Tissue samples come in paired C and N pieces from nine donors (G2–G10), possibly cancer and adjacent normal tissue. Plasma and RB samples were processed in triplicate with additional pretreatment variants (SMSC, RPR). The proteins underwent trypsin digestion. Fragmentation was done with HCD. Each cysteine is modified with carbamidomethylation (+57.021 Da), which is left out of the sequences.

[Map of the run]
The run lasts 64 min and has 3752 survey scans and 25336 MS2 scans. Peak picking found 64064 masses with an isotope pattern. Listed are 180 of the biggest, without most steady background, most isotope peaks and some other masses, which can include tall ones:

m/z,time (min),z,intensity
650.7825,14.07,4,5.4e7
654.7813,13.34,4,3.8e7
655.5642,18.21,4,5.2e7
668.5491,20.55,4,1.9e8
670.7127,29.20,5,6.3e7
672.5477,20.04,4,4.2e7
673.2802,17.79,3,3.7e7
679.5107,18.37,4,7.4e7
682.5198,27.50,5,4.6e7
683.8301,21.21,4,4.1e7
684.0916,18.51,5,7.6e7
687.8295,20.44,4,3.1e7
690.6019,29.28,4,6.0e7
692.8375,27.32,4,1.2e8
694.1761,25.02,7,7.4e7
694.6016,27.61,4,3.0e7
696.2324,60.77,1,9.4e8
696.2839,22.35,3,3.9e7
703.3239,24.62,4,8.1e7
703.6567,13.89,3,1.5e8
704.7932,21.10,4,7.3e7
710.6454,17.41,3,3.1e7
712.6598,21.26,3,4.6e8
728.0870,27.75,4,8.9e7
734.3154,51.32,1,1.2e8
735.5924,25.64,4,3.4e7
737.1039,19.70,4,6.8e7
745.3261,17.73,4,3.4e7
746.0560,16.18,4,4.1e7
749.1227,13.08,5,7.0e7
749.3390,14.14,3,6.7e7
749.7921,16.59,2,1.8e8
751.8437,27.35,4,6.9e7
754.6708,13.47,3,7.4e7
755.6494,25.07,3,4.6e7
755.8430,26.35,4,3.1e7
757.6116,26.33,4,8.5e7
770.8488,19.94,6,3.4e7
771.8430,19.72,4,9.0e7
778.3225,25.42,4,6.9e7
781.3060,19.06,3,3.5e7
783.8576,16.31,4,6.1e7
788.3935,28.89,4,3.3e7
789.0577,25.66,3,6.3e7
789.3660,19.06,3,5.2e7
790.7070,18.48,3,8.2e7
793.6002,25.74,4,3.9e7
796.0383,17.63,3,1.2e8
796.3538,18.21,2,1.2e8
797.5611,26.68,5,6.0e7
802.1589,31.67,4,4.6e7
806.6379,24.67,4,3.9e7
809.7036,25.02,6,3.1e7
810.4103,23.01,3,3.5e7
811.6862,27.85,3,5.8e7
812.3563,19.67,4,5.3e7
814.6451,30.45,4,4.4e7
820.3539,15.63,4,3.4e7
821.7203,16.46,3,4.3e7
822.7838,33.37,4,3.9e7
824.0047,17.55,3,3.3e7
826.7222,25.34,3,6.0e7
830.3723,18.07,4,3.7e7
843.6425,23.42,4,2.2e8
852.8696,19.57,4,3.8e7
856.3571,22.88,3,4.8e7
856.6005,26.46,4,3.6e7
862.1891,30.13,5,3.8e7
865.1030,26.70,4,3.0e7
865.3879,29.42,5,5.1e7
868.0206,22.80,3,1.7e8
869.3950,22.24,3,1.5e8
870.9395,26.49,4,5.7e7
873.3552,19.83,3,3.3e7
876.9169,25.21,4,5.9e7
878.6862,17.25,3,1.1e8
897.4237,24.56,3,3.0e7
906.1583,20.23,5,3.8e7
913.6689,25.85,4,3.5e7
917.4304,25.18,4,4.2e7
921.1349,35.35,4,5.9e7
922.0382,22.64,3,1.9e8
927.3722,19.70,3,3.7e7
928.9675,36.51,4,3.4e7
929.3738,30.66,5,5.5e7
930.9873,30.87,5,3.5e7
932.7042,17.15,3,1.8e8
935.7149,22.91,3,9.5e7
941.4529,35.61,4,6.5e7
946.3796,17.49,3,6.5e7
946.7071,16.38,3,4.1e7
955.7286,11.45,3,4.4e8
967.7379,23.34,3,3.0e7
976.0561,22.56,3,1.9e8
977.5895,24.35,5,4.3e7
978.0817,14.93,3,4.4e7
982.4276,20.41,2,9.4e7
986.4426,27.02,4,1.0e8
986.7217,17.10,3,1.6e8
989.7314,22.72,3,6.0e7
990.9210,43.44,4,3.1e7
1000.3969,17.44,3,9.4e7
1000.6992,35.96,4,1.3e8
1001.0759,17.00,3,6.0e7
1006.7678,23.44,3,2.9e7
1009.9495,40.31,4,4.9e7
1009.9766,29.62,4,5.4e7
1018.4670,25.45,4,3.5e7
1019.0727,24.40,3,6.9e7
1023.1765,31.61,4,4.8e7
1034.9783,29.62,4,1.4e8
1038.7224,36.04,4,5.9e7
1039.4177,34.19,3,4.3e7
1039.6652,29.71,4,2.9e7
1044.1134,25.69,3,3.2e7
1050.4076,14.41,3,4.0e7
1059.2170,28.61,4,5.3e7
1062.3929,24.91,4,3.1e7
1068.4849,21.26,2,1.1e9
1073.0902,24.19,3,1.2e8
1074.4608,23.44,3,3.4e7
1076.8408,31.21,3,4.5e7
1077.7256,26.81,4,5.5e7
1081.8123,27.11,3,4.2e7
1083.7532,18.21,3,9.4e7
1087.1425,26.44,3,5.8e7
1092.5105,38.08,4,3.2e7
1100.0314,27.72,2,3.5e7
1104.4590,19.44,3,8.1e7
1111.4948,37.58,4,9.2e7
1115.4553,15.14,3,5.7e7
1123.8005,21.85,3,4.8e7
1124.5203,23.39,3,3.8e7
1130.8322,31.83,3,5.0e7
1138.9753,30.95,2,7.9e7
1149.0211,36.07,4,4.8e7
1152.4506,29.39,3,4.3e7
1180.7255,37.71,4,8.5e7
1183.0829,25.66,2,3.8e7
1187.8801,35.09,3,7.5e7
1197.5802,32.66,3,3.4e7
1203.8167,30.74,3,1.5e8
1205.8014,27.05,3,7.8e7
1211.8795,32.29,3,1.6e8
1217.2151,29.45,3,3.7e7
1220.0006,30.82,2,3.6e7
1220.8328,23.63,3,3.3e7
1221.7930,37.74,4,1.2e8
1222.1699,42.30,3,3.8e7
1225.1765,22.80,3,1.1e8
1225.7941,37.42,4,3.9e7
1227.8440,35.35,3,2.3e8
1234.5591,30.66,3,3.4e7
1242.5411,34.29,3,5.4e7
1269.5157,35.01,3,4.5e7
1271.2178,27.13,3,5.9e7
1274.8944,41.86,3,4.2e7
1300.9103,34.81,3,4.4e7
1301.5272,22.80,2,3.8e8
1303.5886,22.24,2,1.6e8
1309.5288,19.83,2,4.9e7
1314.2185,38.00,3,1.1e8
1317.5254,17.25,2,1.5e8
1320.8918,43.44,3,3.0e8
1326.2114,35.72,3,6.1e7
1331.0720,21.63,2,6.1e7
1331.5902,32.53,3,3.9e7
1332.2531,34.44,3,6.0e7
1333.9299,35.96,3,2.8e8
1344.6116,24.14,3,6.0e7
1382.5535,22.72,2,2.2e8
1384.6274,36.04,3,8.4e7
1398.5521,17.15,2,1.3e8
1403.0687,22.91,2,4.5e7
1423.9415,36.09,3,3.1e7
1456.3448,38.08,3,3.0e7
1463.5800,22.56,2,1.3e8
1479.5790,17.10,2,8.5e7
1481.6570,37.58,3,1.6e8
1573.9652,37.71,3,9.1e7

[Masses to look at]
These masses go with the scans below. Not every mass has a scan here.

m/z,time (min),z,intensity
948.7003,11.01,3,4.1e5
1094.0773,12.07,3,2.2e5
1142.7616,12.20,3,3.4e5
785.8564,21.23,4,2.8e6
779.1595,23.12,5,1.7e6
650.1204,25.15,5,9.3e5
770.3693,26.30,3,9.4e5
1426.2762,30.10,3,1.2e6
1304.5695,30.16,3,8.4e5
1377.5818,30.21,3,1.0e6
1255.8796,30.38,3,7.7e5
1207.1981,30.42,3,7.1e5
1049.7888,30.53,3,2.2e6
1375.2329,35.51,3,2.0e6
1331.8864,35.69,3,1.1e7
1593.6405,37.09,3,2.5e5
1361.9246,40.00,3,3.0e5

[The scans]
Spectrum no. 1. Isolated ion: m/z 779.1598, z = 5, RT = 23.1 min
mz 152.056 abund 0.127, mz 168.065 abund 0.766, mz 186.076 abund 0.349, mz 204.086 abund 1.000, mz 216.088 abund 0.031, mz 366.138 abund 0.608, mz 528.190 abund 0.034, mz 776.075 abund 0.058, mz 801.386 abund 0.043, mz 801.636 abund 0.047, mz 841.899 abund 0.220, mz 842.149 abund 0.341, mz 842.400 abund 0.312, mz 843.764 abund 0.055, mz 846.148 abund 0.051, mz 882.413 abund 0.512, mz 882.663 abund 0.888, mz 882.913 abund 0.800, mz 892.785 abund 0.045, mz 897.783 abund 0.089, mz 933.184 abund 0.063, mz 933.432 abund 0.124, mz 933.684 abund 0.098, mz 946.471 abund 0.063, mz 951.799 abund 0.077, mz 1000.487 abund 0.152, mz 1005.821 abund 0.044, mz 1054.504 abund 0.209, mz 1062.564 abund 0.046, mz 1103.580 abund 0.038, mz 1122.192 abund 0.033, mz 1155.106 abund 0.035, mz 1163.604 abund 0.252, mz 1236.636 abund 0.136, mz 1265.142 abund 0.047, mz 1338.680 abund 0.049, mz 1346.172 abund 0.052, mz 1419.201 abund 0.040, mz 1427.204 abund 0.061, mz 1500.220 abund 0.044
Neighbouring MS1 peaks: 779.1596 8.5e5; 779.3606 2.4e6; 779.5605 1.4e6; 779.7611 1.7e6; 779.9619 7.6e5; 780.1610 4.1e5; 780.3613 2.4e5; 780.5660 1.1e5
Ranked matches: no peptide assigned

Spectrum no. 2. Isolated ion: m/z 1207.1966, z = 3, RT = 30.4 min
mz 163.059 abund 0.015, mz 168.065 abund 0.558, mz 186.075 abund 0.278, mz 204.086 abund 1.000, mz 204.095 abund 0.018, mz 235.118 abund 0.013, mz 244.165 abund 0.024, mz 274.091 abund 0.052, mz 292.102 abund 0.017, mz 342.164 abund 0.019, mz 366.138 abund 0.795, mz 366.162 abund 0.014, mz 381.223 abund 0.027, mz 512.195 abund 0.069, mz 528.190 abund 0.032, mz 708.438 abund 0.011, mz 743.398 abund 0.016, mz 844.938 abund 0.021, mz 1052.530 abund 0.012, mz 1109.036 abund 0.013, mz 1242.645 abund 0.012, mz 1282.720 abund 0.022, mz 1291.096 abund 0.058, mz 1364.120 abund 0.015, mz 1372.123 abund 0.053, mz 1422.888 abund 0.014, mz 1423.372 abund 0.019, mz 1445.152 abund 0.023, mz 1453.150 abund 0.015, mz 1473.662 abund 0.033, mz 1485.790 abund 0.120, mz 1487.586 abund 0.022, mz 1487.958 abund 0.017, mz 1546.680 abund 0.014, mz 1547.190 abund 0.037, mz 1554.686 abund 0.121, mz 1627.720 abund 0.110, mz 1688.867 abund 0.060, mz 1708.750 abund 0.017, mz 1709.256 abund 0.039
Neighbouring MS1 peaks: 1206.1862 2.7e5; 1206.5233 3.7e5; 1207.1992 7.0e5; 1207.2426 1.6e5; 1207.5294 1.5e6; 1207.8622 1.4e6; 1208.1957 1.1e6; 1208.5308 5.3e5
Ranked matches:
1. AEFNITLIHPK plus an N-glycan near 2337 Da; its composition is open - 90%
Annotation:
mz,ion
204.086,ox HexNAc
366.138,ox HexHexNAc
168.065,ox HexNAc-2H2O
186.075,ox HexNAc-H2O
1485.790,Y1
512.195,ox HexHexNAcFuc
1688.867,Y2
528.190,ox Hex2HexNAc
381.223,y3
244.165,y2
1282.720,Y0
844.938,Y2++
743.398,Y1++
235.118,internal HP
708.438,y6

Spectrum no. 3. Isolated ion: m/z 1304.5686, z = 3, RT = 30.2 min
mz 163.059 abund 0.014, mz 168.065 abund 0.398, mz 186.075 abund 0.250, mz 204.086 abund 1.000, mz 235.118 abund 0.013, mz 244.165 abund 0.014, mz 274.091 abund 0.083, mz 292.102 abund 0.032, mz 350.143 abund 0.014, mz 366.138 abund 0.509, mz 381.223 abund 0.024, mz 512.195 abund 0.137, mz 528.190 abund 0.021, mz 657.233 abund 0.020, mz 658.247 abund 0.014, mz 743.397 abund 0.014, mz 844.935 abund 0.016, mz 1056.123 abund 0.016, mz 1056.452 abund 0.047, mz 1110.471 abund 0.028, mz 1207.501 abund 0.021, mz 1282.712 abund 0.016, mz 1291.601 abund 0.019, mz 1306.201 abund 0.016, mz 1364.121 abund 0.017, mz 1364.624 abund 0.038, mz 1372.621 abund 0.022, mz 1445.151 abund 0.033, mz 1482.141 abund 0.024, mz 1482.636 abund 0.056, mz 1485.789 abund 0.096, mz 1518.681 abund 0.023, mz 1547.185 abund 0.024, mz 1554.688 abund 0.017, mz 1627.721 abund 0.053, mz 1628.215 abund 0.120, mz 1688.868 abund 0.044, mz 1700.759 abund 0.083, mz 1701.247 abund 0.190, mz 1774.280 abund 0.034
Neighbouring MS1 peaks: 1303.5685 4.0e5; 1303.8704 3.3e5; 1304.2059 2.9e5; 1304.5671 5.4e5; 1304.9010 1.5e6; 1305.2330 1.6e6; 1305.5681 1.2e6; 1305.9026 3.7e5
Ranked matches:
1. AEFN[Glycan:HexNAc6Hex6Fuc1NeuAc1]ITLIHPK via the M+1 peak - 90%
Annotation:
mz,ion
204.086,ox HexNAc
366.138,ox HexHexNAc
168.065,ox HexNAc-2H2O
186.075,ox HexNAc-H2O
512.195,ox HexHexNAcFuc
1485.789,Y1
274.091,ox NeuAc-H2O
1688.868,Y2
292.102,ox NeuAc
381.223,y3
528.190,ox Hex2HexNAc
657.233,ox HexHexNAcNeuAc
844.935,Y2++
1282.712,Y0
244.165,y2
743.397,Y1++
235.118,internal HP

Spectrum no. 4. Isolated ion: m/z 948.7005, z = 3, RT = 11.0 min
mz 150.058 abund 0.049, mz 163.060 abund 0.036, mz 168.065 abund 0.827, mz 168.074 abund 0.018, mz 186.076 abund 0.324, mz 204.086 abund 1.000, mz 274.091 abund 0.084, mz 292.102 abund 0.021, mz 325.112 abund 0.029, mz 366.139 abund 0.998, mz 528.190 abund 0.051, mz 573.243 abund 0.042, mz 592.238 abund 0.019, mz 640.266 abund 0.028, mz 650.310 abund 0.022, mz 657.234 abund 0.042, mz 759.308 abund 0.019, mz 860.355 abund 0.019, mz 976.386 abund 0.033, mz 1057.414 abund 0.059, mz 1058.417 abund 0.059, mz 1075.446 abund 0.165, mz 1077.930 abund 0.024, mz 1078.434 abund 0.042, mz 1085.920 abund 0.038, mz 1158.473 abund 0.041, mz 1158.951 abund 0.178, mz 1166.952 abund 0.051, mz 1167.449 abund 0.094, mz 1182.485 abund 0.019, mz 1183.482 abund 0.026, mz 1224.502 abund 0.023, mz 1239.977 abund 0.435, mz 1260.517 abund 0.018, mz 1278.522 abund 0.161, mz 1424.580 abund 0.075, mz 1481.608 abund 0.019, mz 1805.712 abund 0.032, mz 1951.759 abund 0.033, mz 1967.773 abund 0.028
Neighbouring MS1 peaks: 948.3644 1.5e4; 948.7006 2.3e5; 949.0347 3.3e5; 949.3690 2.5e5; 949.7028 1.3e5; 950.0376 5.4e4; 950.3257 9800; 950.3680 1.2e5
Ranked matches:
1. NTTGEHCEK carrying about 1769 Da of N-glycan of unsettled composition - 90%
Annotation:
mz,ion
204.086,ox HexNAc
366.139,ox HexHexNAc
168.065,ox HexNAc-2H2O
186.076,ox HexNAc-H2O
1075.446,Y0
1278.522,Y1
1424.580,Y1+Fuc
528.190,ox Hex2HexNAc
573.243,y4
1805.712,Y4
640.266,b6
1967.773,Y5
1481.608,Y2
759.308,y6
860.355,y7

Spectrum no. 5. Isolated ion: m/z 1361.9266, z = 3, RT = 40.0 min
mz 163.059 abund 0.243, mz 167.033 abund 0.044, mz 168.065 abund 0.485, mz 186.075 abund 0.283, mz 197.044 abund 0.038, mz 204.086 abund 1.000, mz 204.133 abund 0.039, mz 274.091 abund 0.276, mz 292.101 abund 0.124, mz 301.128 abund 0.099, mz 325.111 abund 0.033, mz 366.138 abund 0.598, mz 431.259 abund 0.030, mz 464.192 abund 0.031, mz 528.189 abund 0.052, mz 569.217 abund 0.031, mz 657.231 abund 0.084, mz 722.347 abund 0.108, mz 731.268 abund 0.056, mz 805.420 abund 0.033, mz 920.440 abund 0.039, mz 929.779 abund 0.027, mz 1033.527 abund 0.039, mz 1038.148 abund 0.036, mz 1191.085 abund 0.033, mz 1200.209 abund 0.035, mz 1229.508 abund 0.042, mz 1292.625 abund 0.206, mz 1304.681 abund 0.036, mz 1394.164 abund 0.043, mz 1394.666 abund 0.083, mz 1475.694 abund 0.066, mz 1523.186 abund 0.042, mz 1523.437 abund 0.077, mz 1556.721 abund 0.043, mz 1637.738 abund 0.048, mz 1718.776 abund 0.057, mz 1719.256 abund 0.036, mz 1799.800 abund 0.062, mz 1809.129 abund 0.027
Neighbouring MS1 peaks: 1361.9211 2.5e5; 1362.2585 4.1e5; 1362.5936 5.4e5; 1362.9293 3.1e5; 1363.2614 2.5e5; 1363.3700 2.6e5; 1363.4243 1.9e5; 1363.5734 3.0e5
Ranked matches:
1. YHYNASLLDGTLLDSTWNLGK plus an N-glycan near 1703 Da; its composition is open - 90%
Annotation:
mz,ion
204.086,ox HexNAc
366.138,ox HexHexNAc
168.065,ox HexNAc-2H2O
186.075,ox HexNAc-H2O
1292.625,Y1++
301.128,b2
1394.666,Y2++ isotope
528.189,ox Hex2HexNAc
1394.164,Y2++
1033.527,y9
920.440,y8
204.133,y2
1304.681,y12
805.420,y7
1191.085,Y0++
464.192,b3
431.259,y4
929.779,Y2+++

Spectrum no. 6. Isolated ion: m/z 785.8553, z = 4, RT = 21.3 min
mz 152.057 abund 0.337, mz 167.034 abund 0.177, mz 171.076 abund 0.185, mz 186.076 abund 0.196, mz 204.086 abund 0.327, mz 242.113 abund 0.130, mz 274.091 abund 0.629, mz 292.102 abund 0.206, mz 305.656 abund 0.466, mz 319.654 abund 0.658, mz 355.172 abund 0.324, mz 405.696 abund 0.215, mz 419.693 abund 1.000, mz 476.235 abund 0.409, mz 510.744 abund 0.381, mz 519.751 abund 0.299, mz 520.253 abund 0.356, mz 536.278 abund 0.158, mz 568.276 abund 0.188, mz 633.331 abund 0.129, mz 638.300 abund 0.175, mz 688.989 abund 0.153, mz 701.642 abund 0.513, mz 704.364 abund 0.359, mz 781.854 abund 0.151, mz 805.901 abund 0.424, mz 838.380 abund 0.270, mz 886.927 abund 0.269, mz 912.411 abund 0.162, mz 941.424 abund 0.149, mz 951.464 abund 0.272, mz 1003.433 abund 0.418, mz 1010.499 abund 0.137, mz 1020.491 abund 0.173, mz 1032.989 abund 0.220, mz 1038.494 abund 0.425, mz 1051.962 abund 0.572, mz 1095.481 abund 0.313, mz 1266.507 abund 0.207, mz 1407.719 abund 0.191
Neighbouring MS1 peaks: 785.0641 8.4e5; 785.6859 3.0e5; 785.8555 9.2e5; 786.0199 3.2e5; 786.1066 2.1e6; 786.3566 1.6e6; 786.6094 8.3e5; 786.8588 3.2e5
Ranked matches:
1. REQSHAEISPPAESGQAVEECKEEGEEK - 90%
Annotation:
mz,ion
419.693,b7++
319.654,b5++
1051.962,y19++
701.642,y19+++
1038.494,b9
1003.433,y18++
476.235,b8++
510.744,b9-H2O++
520.253,b9++ isotope
355.172,b6++
1095.481,y20++
519.751,b9++
951.464,b8
838.380,b7
1266.507,y10
568.276,b10++
638.300,b5
1020.491,b9-H2O
1010.499,a9

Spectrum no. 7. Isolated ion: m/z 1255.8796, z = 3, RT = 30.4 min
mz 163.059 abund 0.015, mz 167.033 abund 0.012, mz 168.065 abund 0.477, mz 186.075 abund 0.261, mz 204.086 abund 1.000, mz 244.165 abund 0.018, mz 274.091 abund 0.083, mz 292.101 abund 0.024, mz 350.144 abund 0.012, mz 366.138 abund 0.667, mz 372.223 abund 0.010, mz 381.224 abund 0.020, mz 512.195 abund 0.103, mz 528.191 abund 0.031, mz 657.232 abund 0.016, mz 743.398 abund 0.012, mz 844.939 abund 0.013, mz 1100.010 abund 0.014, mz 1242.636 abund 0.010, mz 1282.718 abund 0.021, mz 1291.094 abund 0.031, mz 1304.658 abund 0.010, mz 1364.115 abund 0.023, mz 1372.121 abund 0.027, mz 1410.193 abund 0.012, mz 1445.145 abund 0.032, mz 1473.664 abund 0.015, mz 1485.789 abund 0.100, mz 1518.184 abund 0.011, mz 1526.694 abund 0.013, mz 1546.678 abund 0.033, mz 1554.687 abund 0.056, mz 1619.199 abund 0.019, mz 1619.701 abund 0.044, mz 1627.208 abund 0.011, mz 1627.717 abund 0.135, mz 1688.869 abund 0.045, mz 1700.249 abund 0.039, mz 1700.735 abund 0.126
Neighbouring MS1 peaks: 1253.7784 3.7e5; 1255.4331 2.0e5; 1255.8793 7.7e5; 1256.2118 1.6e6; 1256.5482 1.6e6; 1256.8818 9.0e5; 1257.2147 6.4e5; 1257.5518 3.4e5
Ranked matches:
1. AEFNITLIHPK, glycosylated (about 2483 Da of glycan, composition uncertain) - 90%
Annotation:
mz,ion
204.086,ox HexNAc
366.138,ox HexHexNAc
168.065,ox HexNAc-2H2O
186.075,ox HexNAc-H2O
512.195,ox HexHexNAcFuc
1485.789,Y1
1688.869,Y2
528.191,ox Hex2HexNAc
1282.718,Y0
381.224,y3
244.165,y2
844.939,Y2++
743.398,Y1++

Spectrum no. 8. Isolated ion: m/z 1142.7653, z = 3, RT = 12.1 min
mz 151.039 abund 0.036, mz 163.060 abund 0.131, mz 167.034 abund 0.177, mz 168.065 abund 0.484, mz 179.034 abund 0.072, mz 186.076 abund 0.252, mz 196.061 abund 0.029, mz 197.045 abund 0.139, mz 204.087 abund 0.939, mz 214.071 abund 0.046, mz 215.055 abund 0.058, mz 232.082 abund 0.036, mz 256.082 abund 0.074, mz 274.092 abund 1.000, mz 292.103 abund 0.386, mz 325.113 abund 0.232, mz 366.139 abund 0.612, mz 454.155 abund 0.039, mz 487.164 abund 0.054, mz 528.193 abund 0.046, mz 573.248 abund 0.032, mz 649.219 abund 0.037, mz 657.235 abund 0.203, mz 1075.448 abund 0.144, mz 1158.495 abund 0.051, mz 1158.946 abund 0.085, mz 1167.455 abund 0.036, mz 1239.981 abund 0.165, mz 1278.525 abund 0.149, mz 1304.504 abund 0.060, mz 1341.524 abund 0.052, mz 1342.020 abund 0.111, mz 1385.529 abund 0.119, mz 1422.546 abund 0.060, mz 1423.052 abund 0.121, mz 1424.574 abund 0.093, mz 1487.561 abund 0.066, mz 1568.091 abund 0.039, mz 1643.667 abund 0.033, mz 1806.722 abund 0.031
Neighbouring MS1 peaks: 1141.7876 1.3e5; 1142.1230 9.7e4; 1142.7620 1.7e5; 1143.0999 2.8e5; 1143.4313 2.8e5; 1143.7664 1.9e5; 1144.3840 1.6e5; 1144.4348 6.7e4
Ranked matches: not identified

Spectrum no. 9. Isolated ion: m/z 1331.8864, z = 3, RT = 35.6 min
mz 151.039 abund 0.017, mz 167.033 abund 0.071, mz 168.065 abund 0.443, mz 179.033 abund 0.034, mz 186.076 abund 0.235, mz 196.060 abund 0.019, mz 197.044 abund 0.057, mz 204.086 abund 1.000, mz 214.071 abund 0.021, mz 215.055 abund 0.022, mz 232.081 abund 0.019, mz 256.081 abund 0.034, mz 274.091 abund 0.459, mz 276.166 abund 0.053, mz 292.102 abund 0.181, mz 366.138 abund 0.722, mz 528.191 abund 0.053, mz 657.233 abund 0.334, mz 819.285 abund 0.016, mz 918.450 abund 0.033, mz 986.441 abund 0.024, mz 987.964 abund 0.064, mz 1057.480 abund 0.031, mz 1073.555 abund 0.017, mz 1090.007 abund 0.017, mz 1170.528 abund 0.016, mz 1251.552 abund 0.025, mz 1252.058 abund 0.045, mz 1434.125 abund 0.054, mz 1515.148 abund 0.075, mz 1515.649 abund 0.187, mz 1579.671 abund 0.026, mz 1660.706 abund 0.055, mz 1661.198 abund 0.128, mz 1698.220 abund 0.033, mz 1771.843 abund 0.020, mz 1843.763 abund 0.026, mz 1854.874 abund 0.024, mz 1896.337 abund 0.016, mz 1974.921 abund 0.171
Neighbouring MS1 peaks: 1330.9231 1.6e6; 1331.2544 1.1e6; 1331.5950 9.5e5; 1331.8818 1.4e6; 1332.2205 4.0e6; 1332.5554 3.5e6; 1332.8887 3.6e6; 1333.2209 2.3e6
Ranked matches:
1. VCQDCPLLAPLNDTR, glycosylated (about 2222 Da of glycan, composition uncertain) - 90%
Annotation:
mz,ion
204.086,ox HexNAc
366.138,ox HexHexNAc
274.091,ox NeuAc-H2O
168.065,ox HexNAc-2H2O
657.233,ox HexHexNAcNeuAc
186.076,ox HexNAc-H2O
292.102,ox NeuAc
1974.921,Y1
987.964,Y1++
528.191,ox Hex2HexNAc
276.166,y2
1252.058,Y4++ isotope
1057.480,b9
1251.552,Y4++
986.441,b8
1771.843,Y0
1170.528,Y3++

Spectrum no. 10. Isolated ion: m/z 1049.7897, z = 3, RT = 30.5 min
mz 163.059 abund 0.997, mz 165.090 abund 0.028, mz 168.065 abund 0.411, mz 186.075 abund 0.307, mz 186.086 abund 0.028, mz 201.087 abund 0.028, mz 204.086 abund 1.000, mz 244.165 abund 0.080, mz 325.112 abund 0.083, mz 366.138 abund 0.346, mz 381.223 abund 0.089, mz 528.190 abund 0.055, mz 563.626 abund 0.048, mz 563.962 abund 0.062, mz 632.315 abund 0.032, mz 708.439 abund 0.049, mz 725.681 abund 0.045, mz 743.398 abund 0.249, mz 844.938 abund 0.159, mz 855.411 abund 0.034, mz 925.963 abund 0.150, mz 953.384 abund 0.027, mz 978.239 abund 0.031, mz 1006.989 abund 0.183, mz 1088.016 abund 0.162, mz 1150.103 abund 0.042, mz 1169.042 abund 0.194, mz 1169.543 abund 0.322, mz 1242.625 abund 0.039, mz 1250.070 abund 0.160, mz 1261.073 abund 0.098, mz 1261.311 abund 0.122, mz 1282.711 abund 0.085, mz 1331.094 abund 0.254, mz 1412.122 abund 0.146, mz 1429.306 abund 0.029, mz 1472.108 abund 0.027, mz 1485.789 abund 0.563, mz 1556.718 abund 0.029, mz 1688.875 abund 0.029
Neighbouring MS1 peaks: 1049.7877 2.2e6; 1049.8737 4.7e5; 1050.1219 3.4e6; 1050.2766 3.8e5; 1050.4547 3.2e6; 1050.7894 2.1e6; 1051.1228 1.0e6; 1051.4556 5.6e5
Ranked matches:
1. AEFN[Glycan:HexNAc2Hex9]ITLIHPK - 90%
Annotation:
mz,ion
204.086,ox HexNAc
1485.789,Y1
168.065,ox HexNAc-2H2O
366.138,ox HexHexNAc
186.075,ox HexNAc-H2O
743.398,Y1++
1006.989,Y4++
1088.016,Y5++
844.938,Y2++
925.963,Y3++
381.223,y3
1282.711,Y0
244.165,y2
563.962,Y2+++ isotope
528.190,ox Hex2HexNAc
708.439,y6
563.626,Y2+++
725.681,Y5+++
1688.875,Y2
201.087,b2

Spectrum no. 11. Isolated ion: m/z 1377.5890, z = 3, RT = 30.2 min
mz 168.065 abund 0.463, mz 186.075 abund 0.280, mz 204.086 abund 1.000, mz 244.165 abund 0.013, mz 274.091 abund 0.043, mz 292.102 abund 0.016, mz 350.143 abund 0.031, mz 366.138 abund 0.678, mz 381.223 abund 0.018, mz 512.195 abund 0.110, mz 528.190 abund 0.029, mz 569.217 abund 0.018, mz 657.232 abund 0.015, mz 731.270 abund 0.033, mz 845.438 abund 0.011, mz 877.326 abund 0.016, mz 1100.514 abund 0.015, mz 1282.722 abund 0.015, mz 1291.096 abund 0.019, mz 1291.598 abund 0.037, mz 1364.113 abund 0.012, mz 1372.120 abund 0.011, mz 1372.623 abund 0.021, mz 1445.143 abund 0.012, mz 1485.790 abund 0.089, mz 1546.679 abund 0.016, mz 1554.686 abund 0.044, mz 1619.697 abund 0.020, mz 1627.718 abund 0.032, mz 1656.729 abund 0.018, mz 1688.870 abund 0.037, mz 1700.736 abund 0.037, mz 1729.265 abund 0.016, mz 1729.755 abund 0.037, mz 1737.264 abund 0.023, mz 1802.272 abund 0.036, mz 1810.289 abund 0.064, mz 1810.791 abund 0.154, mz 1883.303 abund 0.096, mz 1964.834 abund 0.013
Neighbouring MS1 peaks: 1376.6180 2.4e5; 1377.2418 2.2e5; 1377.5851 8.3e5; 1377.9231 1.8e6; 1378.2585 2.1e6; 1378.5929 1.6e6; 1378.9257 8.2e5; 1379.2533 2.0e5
Ranked matches:
1. AEFNITLIHPK, glycosylated (about 2848 Da of glycan, composition uncertain) - 90%
Annotation:
mz,ion
204.086,ox HexNAc
366.138,ox HexHexNAc
168.065,ox HexNAc-2H2O
186.075,ox HexNAc-H2O
512.195,ox HexHexNAcFuc
1485.790,Y1
1688.870,Y2
528.190,ox Hex2HexNAc
381.223,y3
1282.722,Y0
244.165,y2

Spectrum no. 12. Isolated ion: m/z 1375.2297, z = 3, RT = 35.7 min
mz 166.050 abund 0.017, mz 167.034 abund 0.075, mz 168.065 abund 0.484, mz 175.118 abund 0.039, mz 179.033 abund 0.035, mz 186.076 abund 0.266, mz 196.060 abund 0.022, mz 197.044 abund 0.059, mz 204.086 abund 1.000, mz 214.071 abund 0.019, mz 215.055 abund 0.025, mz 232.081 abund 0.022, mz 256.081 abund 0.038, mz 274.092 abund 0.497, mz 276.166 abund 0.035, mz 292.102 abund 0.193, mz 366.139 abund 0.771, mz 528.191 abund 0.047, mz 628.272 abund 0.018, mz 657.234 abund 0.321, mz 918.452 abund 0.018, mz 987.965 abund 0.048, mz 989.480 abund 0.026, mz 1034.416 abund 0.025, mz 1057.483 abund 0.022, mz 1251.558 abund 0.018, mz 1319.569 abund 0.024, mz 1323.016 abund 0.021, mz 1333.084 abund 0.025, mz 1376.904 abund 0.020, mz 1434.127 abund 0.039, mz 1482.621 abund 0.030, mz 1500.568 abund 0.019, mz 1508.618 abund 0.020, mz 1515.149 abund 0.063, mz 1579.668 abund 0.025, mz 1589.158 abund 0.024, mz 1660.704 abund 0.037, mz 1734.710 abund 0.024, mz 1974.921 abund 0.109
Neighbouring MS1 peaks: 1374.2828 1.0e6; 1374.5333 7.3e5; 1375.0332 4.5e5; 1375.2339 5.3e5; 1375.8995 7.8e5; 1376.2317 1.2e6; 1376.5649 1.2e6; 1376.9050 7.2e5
Ranked matches:
1. VCQDCPLLAPLN[Glycan:HexNAc4Hex5Fuc1NeuAc2]DTR via the M+1 peak - 90%
Annotation:
mz,ion
204.086,ox HexNAc
366.139,ox HexHexNAc
274.092,ox NeuAc-H2O
168.065,ox HexNAc-2H2O
657.234,ox HexHexNAcNeuAc
186.076,ox HexNAc-H2O
292.102,ox NeuAc
1974.921,Y1
987.965,Y1++
528.191,ox Hex2HexNAc
175.118,y1
276.166,y2
1057.483,b9
1251.558,Y4++

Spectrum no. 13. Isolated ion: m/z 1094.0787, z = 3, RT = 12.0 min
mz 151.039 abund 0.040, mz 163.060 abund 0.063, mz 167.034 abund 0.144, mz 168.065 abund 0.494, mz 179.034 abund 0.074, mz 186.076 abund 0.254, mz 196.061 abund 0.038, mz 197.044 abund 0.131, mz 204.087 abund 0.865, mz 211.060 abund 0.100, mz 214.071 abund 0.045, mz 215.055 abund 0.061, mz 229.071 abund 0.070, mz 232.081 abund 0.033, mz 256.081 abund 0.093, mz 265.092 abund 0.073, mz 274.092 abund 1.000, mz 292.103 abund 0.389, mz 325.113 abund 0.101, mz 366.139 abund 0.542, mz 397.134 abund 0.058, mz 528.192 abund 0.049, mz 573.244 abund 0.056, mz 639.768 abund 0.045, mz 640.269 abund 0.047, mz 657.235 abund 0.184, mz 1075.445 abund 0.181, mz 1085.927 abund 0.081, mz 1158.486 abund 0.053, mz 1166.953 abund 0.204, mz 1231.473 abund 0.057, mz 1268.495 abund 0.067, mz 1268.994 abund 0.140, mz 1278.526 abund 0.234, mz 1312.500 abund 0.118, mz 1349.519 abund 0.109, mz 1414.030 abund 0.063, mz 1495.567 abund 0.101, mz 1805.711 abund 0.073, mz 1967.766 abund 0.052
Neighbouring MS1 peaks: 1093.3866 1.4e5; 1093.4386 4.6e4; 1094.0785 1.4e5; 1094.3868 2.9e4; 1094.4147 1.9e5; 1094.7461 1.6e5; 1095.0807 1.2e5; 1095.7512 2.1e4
Ranked matches:
1. N[Glycan:HexNAc4Hex5NeuAc2]TTGEHCEK - 90%
Annotation:
mz,ion
274.092,ox NeuAc-H2O
204.087,ox HexNAc
366.139,ox HexHexNAc
168.065,ox HexNAc-2H2O
292.103,ox NeuAc
186.076,ox HexNAc-H2O
1278.526,Y1
657.235,ox HexHexNAcNeuAc
1075.445,Y0
1805.711,Y4
573.244,y4
1967.766,Y5
528.192,ox Hex2HexNAc
640.269,b6
639.768,Y1++

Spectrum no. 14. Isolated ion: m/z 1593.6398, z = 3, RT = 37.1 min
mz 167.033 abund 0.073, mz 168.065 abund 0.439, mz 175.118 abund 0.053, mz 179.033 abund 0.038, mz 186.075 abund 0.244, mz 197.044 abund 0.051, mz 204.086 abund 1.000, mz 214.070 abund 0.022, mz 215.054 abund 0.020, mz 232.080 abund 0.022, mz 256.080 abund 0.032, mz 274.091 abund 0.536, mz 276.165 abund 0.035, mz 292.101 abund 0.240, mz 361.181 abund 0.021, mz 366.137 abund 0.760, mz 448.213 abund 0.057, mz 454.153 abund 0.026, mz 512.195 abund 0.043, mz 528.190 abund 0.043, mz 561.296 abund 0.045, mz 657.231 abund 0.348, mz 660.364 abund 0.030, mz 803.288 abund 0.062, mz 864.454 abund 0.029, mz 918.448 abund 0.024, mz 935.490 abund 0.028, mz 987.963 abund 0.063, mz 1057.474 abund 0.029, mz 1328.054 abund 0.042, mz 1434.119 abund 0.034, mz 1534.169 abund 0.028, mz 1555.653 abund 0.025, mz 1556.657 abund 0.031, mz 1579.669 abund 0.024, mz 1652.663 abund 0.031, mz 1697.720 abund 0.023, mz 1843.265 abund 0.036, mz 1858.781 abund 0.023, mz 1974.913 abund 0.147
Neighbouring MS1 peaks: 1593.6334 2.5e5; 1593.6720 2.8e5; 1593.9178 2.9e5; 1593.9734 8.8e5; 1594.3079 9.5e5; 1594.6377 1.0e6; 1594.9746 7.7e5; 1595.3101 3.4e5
Ranked matches: no confident match

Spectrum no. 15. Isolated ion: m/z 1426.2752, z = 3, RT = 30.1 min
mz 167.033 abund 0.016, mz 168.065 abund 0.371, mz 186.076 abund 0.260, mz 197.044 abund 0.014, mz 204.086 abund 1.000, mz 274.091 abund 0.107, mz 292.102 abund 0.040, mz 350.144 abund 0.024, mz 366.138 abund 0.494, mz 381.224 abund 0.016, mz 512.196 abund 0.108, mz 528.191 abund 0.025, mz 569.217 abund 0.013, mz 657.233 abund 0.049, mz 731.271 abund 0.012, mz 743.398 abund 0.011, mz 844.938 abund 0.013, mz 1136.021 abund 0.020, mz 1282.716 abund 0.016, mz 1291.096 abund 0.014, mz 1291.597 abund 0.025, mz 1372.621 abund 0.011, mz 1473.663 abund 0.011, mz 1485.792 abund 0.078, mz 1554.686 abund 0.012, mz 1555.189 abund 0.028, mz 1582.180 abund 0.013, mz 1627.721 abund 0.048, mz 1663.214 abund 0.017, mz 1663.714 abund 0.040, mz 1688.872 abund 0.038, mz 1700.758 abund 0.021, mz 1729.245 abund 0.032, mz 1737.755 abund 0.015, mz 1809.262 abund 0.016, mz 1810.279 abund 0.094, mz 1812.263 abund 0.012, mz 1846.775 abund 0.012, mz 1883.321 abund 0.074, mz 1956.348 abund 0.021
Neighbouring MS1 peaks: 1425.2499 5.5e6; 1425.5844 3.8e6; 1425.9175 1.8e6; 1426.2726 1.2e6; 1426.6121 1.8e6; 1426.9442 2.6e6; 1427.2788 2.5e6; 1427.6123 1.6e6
Ranked matches: no peptide assigned

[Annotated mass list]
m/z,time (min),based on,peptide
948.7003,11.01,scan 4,"NTTGEHCEK, glycosylated (about 1769 Da of glycan, composition uncertain)"
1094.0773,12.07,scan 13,N[Glycan:HexNAc4Hex5NeuAc2]TTGEHCEK
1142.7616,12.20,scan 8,unknown
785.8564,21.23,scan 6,REQSHAEISPPAESGQAVEECKEEGEEK
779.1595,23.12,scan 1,unknown
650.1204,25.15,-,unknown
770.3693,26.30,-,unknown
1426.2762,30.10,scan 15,unknown
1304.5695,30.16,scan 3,AEFN[Glycan:HexNAc6Hex6Fuc1NeuAc1]ITLIHPK via the M+1 peak
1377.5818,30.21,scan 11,"AEFNITLIHPK with an N-glycan of about 2848 Da, composition not settled"
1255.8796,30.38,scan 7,AEFNITLIHPK carrying about 2483 Da of N-glycan of unsettled composition
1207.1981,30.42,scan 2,AEFNITLIHPK carrying about 2337 Da of N-glycan of unsettled composition
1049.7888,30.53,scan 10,AEFN[Glycan:HexNAc2Hex9]ITLIHPK
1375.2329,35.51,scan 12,VCQDCPLLAPLN[Glycan:HexNAc4Hex5Fuc1NeuAc2]DTR via the M+1 peak
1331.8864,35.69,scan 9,"VCQDCPLLAPLNDTR, glycosylated (about 2222 Da of glycan, composition uncertain)"
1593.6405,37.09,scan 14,unknown
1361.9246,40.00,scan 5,"YHYNASLLDGTLLDSTWNLGK, glycosylated (about 1703 Da of glycan, composition uncertain)"